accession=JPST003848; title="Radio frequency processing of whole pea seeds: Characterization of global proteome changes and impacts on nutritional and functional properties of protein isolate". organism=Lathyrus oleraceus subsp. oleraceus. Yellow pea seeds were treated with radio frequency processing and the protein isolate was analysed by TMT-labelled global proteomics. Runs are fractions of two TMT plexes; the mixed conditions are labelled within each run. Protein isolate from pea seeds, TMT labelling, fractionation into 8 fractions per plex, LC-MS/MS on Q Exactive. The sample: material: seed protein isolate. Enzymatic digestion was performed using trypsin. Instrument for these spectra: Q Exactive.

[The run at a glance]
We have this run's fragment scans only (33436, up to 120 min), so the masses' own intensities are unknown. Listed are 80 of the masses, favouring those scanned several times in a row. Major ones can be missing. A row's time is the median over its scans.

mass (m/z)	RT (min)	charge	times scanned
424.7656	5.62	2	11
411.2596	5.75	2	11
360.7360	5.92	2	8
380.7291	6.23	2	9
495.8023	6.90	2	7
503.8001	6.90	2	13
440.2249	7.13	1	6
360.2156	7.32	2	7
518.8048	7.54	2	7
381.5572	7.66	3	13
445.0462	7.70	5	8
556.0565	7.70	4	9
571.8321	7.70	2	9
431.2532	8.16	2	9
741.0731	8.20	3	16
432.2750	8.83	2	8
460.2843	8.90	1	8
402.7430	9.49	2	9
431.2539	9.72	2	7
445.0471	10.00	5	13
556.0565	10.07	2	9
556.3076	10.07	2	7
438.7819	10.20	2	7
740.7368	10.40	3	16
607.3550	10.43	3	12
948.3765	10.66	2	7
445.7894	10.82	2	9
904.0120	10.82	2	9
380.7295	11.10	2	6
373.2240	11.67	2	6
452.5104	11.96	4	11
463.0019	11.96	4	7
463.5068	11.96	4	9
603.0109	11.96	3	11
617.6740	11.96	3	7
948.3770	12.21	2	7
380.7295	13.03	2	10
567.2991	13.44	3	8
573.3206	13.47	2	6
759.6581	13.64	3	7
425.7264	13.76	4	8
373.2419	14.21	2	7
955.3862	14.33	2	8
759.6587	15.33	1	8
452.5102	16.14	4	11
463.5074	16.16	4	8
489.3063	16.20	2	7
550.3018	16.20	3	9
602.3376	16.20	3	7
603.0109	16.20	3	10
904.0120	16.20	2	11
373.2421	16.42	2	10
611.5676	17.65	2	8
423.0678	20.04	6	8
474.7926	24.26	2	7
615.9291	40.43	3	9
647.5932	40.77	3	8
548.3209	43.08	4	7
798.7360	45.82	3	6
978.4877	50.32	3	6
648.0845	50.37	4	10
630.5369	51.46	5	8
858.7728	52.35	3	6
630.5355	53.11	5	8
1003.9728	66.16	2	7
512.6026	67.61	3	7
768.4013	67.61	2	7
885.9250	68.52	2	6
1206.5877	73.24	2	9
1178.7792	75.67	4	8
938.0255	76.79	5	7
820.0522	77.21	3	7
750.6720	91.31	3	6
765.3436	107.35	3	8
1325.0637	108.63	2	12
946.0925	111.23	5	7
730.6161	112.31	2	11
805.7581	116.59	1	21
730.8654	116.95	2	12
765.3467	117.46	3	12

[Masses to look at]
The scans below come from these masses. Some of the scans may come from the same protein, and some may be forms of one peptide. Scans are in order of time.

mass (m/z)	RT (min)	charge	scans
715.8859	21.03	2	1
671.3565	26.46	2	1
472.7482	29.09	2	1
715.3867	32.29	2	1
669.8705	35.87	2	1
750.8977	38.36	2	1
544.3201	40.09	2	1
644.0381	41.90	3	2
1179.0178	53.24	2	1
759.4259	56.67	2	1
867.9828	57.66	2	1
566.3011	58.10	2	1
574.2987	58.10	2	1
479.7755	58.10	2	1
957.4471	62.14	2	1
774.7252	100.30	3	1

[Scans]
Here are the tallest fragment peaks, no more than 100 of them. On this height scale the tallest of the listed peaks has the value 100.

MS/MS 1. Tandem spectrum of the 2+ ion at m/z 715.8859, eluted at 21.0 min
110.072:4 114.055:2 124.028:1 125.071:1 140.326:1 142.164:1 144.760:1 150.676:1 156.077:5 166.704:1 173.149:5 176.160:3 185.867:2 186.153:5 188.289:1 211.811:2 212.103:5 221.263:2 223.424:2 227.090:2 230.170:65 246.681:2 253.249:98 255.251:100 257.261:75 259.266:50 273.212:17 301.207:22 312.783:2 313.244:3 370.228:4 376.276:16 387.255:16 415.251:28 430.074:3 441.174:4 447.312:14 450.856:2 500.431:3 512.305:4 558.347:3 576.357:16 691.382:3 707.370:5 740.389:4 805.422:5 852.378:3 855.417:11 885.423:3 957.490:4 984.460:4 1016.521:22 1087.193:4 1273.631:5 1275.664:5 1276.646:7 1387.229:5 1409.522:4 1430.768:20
Candidate: (+229.16)-ANPNNDEAK(+229.16), 99%
From: Lipocalin/cytosolic fatty-acid binding domain-containing protein (KIW84_010542, A0A9D4YKB6)
Peak identities: 230.170: cleaved tag, 273.212: a1, 301.207: b1, 376.276: y1, 387.255: a2, 415.251: b2, 441.174: internal PNND, 447.312: y2, 512.305: b3, 558.347: y3-H2O, 576.357: y3, 691.382: y4, 707.370: prec-NH3^2+, 740.389: b5, 805.422: y5, 855.417: b6, 984.460: b7, 1016.521: y7, 1430.768: prec

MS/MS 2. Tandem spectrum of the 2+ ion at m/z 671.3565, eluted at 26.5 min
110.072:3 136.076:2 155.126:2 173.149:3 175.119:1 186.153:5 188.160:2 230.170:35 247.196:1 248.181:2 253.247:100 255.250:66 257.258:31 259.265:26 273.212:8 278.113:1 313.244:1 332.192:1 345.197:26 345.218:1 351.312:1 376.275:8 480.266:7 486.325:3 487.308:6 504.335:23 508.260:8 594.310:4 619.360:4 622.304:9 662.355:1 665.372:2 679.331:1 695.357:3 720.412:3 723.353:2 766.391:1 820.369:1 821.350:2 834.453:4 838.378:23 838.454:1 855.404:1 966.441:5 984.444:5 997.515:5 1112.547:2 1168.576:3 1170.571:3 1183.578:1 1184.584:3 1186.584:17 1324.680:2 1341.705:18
Candidate: (+229.16)-DYNTDQK(+229.16), 99%
From: Mitochondrial porin (KIW84_011940, A0A9D5BGC6)
Peak identities: 136.076: imm Y, 230.170: cleaved tag, 345.197: b1, 376.275: y1, 480.266: a2, 486.325: y2-H2O, 487.308: y2-NH3, 504.335: y2, 508.260: b2, 594.310: a3, 619.360: y3, 622.304: b3, 662.355: prec-H2O^2+, 695.357: a4, 720.412: y4, 723.353: b4, 820.369: b5-H2O, 821.350: b5-NH3, 834.453: y5, 838.378: b5, 966.441: b6, 997.515: y6, 1341.705: prec

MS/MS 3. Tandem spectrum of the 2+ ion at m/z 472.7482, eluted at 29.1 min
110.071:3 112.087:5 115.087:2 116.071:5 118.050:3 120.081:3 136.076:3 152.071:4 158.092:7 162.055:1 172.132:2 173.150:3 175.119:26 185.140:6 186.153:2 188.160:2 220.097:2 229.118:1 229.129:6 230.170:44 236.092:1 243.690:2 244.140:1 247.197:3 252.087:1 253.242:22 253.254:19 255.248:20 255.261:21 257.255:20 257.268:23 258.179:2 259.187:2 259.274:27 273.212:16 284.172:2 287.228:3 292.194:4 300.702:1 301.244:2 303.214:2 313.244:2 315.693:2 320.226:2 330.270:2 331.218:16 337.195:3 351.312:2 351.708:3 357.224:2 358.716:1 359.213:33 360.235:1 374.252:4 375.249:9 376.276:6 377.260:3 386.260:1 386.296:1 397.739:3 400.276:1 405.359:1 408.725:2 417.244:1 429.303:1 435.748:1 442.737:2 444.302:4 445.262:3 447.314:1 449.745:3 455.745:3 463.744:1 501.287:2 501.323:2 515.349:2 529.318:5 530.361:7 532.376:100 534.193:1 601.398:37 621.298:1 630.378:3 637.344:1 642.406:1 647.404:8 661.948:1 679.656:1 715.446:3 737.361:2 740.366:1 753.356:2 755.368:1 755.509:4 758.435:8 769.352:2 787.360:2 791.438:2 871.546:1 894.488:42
Candidate: not identified

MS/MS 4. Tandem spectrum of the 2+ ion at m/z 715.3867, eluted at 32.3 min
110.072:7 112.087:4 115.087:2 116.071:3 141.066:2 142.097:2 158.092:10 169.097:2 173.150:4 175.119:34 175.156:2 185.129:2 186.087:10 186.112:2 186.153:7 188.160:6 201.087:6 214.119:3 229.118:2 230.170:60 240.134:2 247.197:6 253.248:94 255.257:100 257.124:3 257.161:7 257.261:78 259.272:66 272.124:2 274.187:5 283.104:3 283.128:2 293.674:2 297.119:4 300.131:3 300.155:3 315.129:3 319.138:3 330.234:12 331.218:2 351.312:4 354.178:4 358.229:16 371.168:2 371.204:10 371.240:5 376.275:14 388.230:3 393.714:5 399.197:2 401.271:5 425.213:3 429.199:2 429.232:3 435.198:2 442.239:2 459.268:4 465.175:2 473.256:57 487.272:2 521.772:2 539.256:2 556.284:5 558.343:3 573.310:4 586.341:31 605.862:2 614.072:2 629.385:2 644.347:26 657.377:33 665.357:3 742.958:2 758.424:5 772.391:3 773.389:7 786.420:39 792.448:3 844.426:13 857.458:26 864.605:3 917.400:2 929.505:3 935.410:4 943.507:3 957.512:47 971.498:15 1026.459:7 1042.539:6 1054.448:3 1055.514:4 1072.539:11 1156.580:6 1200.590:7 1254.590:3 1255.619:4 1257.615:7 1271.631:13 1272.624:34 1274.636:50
Candidate: (+229.16)-QDLAEANANVR, 99%
From: Prefoldin subunit 6 (KIW84_022649, A0A9D4YBQ3)
Peak identities: 112.087: imm R-NH3, 158.092: y1-NH3, 175.119: y1, 230.170: cleaved tag, 257.124: internal ANA, 257.161: y2-NH3, 272.124: internal AEA, 274.187: y2, 297.119: internal EAN-H2O, 300.131: internal NAN, 300.155: internal DLA, 315.129: internal EAN, 330.234: a1, 358.229: b1, 371.168: internal ANAN, 371.204: y3-NH3, 388.230: y3, 399.197: internal NANV, 429.199: internal DLAE, 442.239: y4-NH3, 459.268: y4, 473.256: b2, 556.284: y5-NH3, 558.343: a3, 573.310: y5, 586.341: b3, 629.385: a4, 644.347: y6, 657.377: b4, 758.424: a5, 773.389: y7, 786.420: b5, 844.426: y8, 857.458: b6, 943.507: a7, 957.512: y9, 971.498: b7, 1042.539: b8, 1055.514: y10-NH3, 1072.539: y10, 1156.580: b9

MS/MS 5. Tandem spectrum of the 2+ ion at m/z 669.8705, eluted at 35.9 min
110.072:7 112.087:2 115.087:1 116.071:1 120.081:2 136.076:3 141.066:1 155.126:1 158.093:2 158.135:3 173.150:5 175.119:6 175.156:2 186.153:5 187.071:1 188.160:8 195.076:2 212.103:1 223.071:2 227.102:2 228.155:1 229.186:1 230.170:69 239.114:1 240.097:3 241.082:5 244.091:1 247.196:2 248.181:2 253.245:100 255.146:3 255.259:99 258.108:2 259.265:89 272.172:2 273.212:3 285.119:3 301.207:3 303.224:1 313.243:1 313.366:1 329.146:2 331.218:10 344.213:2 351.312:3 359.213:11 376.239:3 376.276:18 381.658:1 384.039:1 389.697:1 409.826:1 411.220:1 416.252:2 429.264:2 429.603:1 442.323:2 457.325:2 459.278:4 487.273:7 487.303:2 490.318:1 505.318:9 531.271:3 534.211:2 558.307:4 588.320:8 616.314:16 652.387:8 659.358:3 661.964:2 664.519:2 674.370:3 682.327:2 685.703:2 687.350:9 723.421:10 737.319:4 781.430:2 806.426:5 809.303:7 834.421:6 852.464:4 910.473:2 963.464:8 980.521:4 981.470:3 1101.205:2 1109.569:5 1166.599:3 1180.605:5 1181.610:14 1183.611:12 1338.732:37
Candidate: (+229.16)-EQEAFEK(+229.16), 99%
From: CHCH domain-containing protein (KIW84_044994, A0A9D4XM03)
Peak identities: 120.081: imm F, 230.170: cleaved tag, 331.218: a1, 359.213: b1, 376.276: y1, 459.278: a2, 487.273: b2, 487.303: y2-H2O, 505.318: y2, 588.320: a3, 616.314: b3, 652.387: y3, 659.358: a4, 687.350: b4, 723.421: y4, 806.426: a5, 834.421: b5, 852.464: y5, 963.464: b6, 980.521: y6, 1338.732: prec

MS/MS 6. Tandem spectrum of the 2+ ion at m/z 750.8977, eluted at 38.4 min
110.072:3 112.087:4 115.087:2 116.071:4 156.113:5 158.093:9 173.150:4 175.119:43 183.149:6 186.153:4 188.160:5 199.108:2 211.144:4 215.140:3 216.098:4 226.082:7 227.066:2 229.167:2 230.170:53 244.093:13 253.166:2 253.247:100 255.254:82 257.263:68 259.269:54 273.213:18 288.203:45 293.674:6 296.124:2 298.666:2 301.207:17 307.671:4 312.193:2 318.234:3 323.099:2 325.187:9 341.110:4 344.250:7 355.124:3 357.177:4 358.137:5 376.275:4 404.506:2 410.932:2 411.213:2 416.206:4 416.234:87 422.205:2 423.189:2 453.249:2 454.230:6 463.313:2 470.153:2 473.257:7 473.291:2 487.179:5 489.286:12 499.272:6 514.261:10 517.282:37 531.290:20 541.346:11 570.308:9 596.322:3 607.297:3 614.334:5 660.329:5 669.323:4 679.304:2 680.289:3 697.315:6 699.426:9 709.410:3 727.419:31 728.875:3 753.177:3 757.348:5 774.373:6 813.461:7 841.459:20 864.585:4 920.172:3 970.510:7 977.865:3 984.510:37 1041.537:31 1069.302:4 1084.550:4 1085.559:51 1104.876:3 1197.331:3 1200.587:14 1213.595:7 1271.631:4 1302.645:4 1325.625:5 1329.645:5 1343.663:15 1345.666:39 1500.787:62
Candidate: (+229.16)-ADTPINENEIR, 99%
From: DNA/RNA-binding protein Alba-like domain-containing protein (KIW84_052054, A0A9D5AGX4)
Peak identities: 112.087: imm R-NH3, 158.093: y1-NH3, 175.119: y1, 230.170: cleaved tag, 273.213: a1, 288.203: y2, 301.207: b1, 312.193: internal TPI, 325.187: internal PIN, 357.177: internal INE, 358.137: internal NEN, 416.234: b2, 454.230: internal PINE, 487.179: internal NENE, 489.286: a3, 499.272: b3-H2O, 514.261: y4-NH3, 517.282: b3, 531.290: y4, 596.322: b4-H2O, 614.334: b4, 660.329: y5, 697.315: internal PINENE, 699.426: a5, 709.410: b5-H2O, 727.419: b5, 757.348: y6-NH3, 774.373: y6, 841.459: b6, 970.510: b7, 984.510: y8, 1084.550: b8, 1085.559: y9, 1200.587: y10, 1213.595: b9, 1500.787: prec

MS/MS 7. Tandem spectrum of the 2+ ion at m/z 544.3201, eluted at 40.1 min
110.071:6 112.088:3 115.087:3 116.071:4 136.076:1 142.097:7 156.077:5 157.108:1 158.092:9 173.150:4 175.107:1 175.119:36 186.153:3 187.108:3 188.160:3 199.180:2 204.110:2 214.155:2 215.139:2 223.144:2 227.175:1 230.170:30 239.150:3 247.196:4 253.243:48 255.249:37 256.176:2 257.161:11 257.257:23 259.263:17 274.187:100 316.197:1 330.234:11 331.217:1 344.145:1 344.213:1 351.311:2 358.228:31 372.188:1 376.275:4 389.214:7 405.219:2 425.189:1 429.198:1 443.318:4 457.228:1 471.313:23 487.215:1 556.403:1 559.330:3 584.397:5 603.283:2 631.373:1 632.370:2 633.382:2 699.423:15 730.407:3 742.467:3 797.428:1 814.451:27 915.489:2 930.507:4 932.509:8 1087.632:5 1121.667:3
Candidate: (+229.16)-QLIDDVR, 99%
From: 6-phosphogluconate dehydrogenase, decarboxylating (KIW84_035858, A0A9D4Y793)
Peak identities: 112.088: imm R-NH3, 157.108: y1-H2O, 158.092: y1-NH3, 175.119: y1, 199.180: internal LI-CO, 227.175: internal LI, 230.170: cleaved tag, 256.176: y2-H2O, 257.161: y2-NH3, 274.187: y2, 330.234: a1, 344.145: internal IDD, 358.228: b1, 372.188: y3-NH3, 389.214: y3, 443.318: a2, 457.228: internal LIDD, 471.313: b2, 487.215: y4-NH3, 556.403: a3, 584.397: b3, 699.423: b4, 730.407: y6, 797.428: b5-NH3, 814.451: b5, 1087.632: prec

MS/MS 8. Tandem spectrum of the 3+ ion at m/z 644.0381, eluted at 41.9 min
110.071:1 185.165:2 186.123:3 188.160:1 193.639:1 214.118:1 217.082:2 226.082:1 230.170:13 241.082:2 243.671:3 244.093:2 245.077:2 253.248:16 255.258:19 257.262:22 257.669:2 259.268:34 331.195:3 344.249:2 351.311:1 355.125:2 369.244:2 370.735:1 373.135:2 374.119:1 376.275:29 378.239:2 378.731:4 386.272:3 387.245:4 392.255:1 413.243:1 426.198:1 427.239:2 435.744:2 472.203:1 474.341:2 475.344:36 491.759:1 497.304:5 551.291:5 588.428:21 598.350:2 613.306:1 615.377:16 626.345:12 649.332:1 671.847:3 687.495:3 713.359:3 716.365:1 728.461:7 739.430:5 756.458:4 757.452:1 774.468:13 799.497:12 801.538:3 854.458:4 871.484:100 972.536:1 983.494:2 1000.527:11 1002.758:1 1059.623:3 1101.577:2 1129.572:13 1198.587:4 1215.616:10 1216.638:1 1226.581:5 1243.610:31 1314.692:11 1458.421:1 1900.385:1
Candidate: not identified

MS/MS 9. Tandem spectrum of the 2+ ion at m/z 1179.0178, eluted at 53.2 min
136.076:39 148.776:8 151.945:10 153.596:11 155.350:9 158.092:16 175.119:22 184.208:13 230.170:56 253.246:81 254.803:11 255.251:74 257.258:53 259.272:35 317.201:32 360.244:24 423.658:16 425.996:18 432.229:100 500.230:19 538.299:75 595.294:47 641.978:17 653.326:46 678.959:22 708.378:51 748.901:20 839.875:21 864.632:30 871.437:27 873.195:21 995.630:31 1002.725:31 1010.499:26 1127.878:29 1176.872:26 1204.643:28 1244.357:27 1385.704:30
Candidate: (+229.16)-SDYLYGGDSASDEDDLYSR, 90%
From: a variant or close relative of 26S proteasome regulatory subunit 6B homolog (KIW84_054213, A0A9D4WV34)
Peak identities: 136.076: imm Y, 158.092: y1-NH3, 175.119: y1, 230.170: cleaved tag, 317.201: b1, 432.229: b2, 538.299: y4, 595.294: b3, 653.326: y5, 708.378: b4, 871.437: b5

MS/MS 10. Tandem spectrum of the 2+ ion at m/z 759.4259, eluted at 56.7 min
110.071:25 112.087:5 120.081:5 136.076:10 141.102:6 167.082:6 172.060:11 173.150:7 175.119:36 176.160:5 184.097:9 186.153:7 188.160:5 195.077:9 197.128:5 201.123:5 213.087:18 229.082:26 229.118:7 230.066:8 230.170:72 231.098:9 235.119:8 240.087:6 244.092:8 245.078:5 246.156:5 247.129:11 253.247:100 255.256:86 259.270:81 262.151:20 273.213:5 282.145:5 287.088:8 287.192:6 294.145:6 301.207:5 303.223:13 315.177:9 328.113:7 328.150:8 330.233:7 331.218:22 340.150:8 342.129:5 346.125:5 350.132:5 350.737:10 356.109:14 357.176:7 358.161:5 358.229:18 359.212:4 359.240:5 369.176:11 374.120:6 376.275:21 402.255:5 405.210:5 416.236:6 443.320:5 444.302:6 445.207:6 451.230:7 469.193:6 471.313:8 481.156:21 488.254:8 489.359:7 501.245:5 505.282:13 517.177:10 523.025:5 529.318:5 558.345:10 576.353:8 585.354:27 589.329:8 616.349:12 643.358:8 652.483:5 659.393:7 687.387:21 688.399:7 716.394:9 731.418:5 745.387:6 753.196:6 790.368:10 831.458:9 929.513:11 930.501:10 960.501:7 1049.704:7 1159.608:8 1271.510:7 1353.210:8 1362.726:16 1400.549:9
Candidate: (+229.16)-TINEIETELAR, 85% or anything else, 15%
From: Dynamin-related protein 5A (KIW84_070718, A0A9D4ZTY5)
Peak identities: 112.087: imm R-NH3, 175.119: y1, 230.170: cleaved tag, 246.156: y2, 303.223: a1, 331.218: b1, 359.240: y3, 416.236: y7^2+, 444.302: b2, 558.345: b3, 589.329: y5, 659.393: a4, 687.387: b4, 831.458: y7, 929.513: b6, 960.501: y8, 1159.608: b8

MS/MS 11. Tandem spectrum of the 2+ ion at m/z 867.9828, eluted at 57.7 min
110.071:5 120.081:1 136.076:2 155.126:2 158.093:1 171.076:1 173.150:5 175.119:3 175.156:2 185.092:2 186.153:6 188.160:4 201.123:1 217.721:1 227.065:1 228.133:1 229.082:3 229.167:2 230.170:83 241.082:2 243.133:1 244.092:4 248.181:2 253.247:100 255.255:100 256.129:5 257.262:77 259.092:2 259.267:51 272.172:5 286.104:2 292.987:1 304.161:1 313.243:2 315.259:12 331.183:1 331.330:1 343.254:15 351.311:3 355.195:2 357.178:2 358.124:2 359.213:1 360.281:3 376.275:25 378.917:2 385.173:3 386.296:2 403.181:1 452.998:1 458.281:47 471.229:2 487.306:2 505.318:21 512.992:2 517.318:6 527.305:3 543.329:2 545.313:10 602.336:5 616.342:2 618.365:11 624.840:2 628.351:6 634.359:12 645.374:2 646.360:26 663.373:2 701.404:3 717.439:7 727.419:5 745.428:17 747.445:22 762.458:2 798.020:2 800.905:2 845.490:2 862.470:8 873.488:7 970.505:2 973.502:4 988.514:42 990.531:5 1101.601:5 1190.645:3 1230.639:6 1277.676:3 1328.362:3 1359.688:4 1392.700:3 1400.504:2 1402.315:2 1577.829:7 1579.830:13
Candidate: (+229.16)-LDSTVQDLEEK(+229.16), 99%
From: Prefoldin subunit 6 (KIW84_022649, A0A9D4YBQ3)
Peak identities: 230.170: cleaved tag, 315.259: a1, 343.254: b1, 357.178: internal QDL, 376.275: y1, 403.181: internal DSTV, 458.281: b2, 487.306: y2-H2O, 505.318: y2, 517.318: a3, 527.305: b3-H2O, 545.313: b3, 618.365: a4, 628.351: b4-H2O, 634.359: y3, 646.360: b4, 727.419: b5-H2O, 745.428: b5, 747.445: y4, 845.490: a6, 862.470: y5, 873.488: b6, 970.505: b7-H2O, 973.502: y6-NH3, 988.514: b7, 990.531: y6, 1101.601: b8, 1190.645: y8, 1230.639: b9, 1277.676: y9, 1359.688: b10, 1392.700: y10

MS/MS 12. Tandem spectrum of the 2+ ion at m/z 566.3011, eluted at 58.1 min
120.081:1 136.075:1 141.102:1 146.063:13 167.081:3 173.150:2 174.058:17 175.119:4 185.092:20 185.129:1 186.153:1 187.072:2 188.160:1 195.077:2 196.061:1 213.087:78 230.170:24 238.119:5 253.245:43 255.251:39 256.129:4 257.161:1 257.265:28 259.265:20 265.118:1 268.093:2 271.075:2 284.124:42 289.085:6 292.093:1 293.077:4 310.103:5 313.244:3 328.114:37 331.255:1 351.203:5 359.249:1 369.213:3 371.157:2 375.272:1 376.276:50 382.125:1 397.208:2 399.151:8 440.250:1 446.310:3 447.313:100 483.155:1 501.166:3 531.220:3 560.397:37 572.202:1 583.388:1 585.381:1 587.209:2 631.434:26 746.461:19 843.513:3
Candidate: (+42.01)-MDPDALAK(+229.16), 99%
From: Nuclear transport factor 2B (KIW84_052903, A0A9D4WNU8)
Peak identities: 146.063: a1, 174.058: b1, 185.092: internal DP-CO, 185.129: internal AL, 187.072: internal DA, 213.087: internal DP, 230.170: cleaved tag, 271.075: b2-H2O, 284.124: internal PDA, 289.085: b2, 328.114: internal DPD, 359.249: y1-NH3, 376.276: y1, 397.208: internal PDAL, 399.151: internal DPDA, 447.313: y2, 483.155: b4-H2O, 501.166: b4, 560.397: y3, 572.202: b5, 631.434: y4, 746.461: y5, 843.513: y6

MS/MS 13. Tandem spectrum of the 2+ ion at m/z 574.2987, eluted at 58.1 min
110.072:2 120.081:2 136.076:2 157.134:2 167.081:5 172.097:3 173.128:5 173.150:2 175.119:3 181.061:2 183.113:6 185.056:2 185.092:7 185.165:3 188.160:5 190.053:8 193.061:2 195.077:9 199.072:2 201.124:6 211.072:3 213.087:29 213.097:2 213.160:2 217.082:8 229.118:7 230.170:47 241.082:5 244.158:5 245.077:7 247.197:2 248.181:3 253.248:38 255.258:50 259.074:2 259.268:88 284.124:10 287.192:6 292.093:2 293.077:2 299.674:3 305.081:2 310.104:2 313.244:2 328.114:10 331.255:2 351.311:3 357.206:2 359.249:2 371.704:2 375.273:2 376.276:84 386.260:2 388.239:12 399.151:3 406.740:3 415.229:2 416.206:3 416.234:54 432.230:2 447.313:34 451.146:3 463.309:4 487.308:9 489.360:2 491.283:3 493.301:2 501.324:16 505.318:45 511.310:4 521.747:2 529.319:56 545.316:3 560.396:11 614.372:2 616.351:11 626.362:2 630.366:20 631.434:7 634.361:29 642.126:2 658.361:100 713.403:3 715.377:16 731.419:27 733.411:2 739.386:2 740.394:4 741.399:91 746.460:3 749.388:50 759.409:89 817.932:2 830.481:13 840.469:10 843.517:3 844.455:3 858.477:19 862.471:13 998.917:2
Against scan 12, the neutral mass is about 16.00 Da heavier. Recurring here: that scan's y1, y2, y3, y4, y5 and y6. Shifted by that mass: that scan's b1 to 190.053, b2 to 305.081.
Candidate: (+42.01)-M(+15.99)DPDALAK(+229.16), 90%
From: Nuclear transport factor 2B (KIW84_052903, A0A9D4WNU8)
Peak identities: 190.053: b1, 230.170: cleaved tag, 241.082: b2-CH4SO, 305.081: b2, 359.249: y1-NH3, 376.276: y1, 447.313: y2, 560.396: y3, 631.434: y4, 746.460: y5, 843.517: y6

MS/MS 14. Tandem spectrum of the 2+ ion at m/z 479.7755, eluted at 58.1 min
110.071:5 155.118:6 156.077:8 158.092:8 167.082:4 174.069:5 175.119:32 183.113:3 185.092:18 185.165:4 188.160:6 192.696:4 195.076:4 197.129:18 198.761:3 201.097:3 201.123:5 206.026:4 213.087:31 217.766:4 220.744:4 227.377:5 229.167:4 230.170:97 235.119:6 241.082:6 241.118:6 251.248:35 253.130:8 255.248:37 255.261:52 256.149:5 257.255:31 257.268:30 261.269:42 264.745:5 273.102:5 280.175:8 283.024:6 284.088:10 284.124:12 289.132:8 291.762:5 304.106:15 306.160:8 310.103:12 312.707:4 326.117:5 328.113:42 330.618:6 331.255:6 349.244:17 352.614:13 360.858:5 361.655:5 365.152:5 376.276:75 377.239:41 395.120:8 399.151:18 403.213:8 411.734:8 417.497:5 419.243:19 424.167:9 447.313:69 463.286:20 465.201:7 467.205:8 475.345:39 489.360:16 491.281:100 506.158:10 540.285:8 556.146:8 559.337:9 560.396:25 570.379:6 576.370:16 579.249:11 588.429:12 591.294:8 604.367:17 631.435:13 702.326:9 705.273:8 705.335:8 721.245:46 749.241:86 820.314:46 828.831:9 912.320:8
Relative to scan 12, this peptide measures about 173.05 Da lighter. The peaks in common include scan 12's y1, y2, y3 and y4. Moved by the same mass: that scan's b4 to 328.113 (b3 here), b5 to 399.151 (b4 here).
Candidate: DPDALAK(+229.16), 98%
From: Nuclear transport factor 2B (KIW84_052903, A0A9D4WNU8)
Peak identities: 185.092: a2, 195.076: b2-H2O, 213.087: b2, 230.170: cleaved tag, 310.103: b3-H2O, 328.113: b3, 376.276: y1, 399.151: b4, 447.313: y2, 560.396: y3, 631.435: y4

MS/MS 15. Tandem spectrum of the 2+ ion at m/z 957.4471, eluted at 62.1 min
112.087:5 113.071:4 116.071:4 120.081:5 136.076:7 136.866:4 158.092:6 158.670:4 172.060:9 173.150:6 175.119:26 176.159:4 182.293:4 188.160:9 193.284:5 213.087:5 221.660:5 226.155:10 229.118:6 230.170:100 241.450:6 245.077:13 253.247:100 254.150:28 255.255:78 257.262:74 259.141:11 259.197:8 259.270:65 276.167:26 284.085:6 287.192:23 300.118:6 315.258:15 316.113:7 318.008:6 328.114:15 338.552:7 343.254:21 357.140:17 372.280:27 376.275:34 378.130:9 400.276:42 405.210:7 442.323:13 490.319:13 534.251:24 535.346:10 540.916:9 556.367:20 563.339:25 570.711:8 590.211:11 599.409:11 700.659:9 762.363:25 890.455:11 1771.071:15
Candidate: (+229.16)-GLYPDDFDIDEETR, 90%
From: LsmAD domain-containing protein (KIW84_045777, A0A9D4XLI3)
Peak identities: 112.087: imm R-NH3, 120.081: imm F, 136.076: imm Y, 158.092: y1-NH3, 175.119: y1, 230.170: cleaved tag, 259.141: y2-NH3, 259.197: a1, 276.167: y2, 287.192: b1, 328.114: internal PDD, 372.280: a2, 378.130: internal DDF, 400.276: b2, 405.210: y3, 534.251: y4, 535.346: a3, 563.339: b3, 590.211: internal PDDFD, 762.363: y6

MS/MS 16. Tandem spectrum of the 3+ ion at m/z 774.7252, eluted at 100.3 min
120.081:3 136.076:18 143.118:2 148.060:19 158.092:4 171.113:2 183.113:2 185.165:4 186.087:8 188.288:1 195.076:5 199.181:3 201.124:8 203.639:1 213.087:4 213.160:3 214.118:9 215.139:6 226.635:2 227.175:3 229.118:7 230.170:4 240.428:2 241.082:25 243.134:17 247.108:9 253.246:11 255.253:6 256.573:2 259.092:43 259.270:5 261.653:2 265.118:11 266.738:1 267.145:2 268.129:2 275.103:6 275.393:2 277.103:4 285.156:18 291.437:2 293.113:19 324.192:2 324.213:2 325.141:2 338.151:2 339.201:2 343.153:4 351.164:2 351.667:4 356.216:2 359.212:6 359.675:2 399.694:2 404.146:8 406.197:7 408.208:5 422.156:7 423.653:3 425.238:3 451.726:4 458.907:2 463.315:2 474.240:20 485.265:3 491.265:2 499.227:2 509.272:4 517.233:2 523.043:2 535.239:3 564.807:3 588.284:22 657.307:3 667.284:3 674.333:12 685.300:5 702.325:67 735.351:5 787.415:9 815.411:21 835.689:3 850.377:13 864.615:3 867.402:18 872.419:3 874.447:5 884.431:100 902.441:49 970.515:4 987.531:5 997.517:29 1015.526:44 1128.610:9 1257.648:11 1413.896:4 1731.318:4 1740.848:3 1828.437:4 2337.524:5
Candidate: (+229.16)-EDNNLSLIEEYLVNAVEE, 65% or (+229.16)-EDNNLSLIEYELVNAVEE, 10% or anything else, 25%
Peak identities (top candidate): 136.076: imm Y, 143.118: internal AV-CO, 148.060: y1, 158.092: internal NA-CO, 171.113: internal AV, 183.113: internal LS-H2O, 185.165: internal LV-CO, 186.087: internal NA, 199.181: internal LI-CO, 201.124: internal LS, 213.160: internal LV, 214.118: internal VN, 215.139: internal IE-CO, 227.175: internal LI, 229.118: internal VE, 230.170: cleaved tag, 243.134: internal IE, 259.092: y2-H2O, 265.118: internal EY-CO, 275.103: internal EY-H2O, 277.103: y2, 285.156: internal VNA, 293.113: internal EY, 356.216: internal LIE, 359.212: b1, 404.146: internal EEY-H2O, 406.197: internal EYL, 422.156: internal EEY, 474.240: b2, 535.239: internal IEEY, 588.284: b3, 674.333: a4, 685.300: b4-NH3, 702.325: b4, 787.415: a5, 815.411: b5, 874.447: a6, 884.431: b6-H2O, 902.441: b6, 987.531: a7, 997.517: b7-H2O, 1015.526: b7, 1128.610: b8, 1257.648: b9

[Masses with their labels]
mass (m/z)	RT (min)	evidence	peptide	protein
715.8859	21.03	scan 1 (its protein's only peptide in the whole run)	(+229.16)-ANPNNDEAK(+229.16)	Lipocalin/cytosolic fatty-acid binding domain-containing protein (A0A9D4YKB6) (rests on one peptide)
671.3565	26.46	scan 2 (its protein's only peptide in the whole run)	(+229.16)-DYNTDQK(+229.16)	Mitochondrial porin (A0A9D5BGC6) (rests on one peptide)
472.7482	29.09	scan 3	unknown	-
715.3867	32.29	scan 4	(+229.16)-QDLAEANANVR	Prefoldin subunit 6 (A0A9D4YBQ3)
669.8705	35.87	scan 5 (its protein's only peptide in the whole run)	(+229.16)-EQEAFEK(+229.16)	CHCH domain-containing protein (A0A9D4XM03) (rests on one peptide)
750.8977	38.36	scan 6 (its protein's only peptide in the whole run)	(+229.16)-ADTPINENEIR	DNA/RNA-binding protein Alba-like domain-containing protein (A0A9D5AGX4) (rests on one peptide)
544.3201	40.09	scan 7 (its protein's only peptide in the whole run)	(+229.16)-QLIDDVR	6-phosphogluconate dehydrogenase, decarboxylating (A0A9D4Y793) (rests on one peptide)
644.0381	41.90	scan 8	unknown	-
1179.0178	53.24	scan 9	(+229.16)-SDYLYGGDSASDEDDLYSR	a variant or close relative of 26S proteasome regulatory subunit 6B homolog (A0A9D4WV34)
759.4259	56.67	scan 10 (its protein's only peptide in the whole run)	(+229.16)-TINEIETELAR	Dynamin-related protein 5A (A0A9D4ZTY5) (rests on one peptide)
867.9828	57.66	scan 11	(+229.16)-LDSTVQDLEEK(+229.16)	Prefoldin subunit 6 (A0A9D4YBQ3)
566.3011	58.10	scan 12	(+42.01)-MDPDALAK(+229.16)	Nuclear transport factor 2B (A0A9D4WNU8)
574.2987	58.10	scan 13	(+42.01)-M(+15.99)DPDALAK(+229.16)	Nuclear transport factor 2B (A0A9D4WNU8)
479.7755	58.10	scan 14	DPDALAK(+229.16)	Nuclear transport factor 2B (A0A9D4WNU8)
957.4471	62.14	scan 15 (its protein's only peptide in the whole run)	(+229.16)-GLYPDDFDIDEETR	LsmAD domain-containing protein (A0A9D4XLI3) (rests on one peptide)
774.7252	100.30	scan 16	(+229.16)-EDNNLSLIEEYLVNAVEE (uncertain)	-

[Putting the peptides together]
- Scans 4 and 11: 2 peptides of Prefoldin subunit 6 (KIW84_022649, A0A9D4YBQ3). These scans cover residues 71-81 and 94-104 of its 130 residues.
- Scans 12, 13 and 14: 2 peptides of Nuclear transport factor 2B (KIW84_052903, A0A9D4WNU8). These scans cover residues 1-8 of its 123 residues.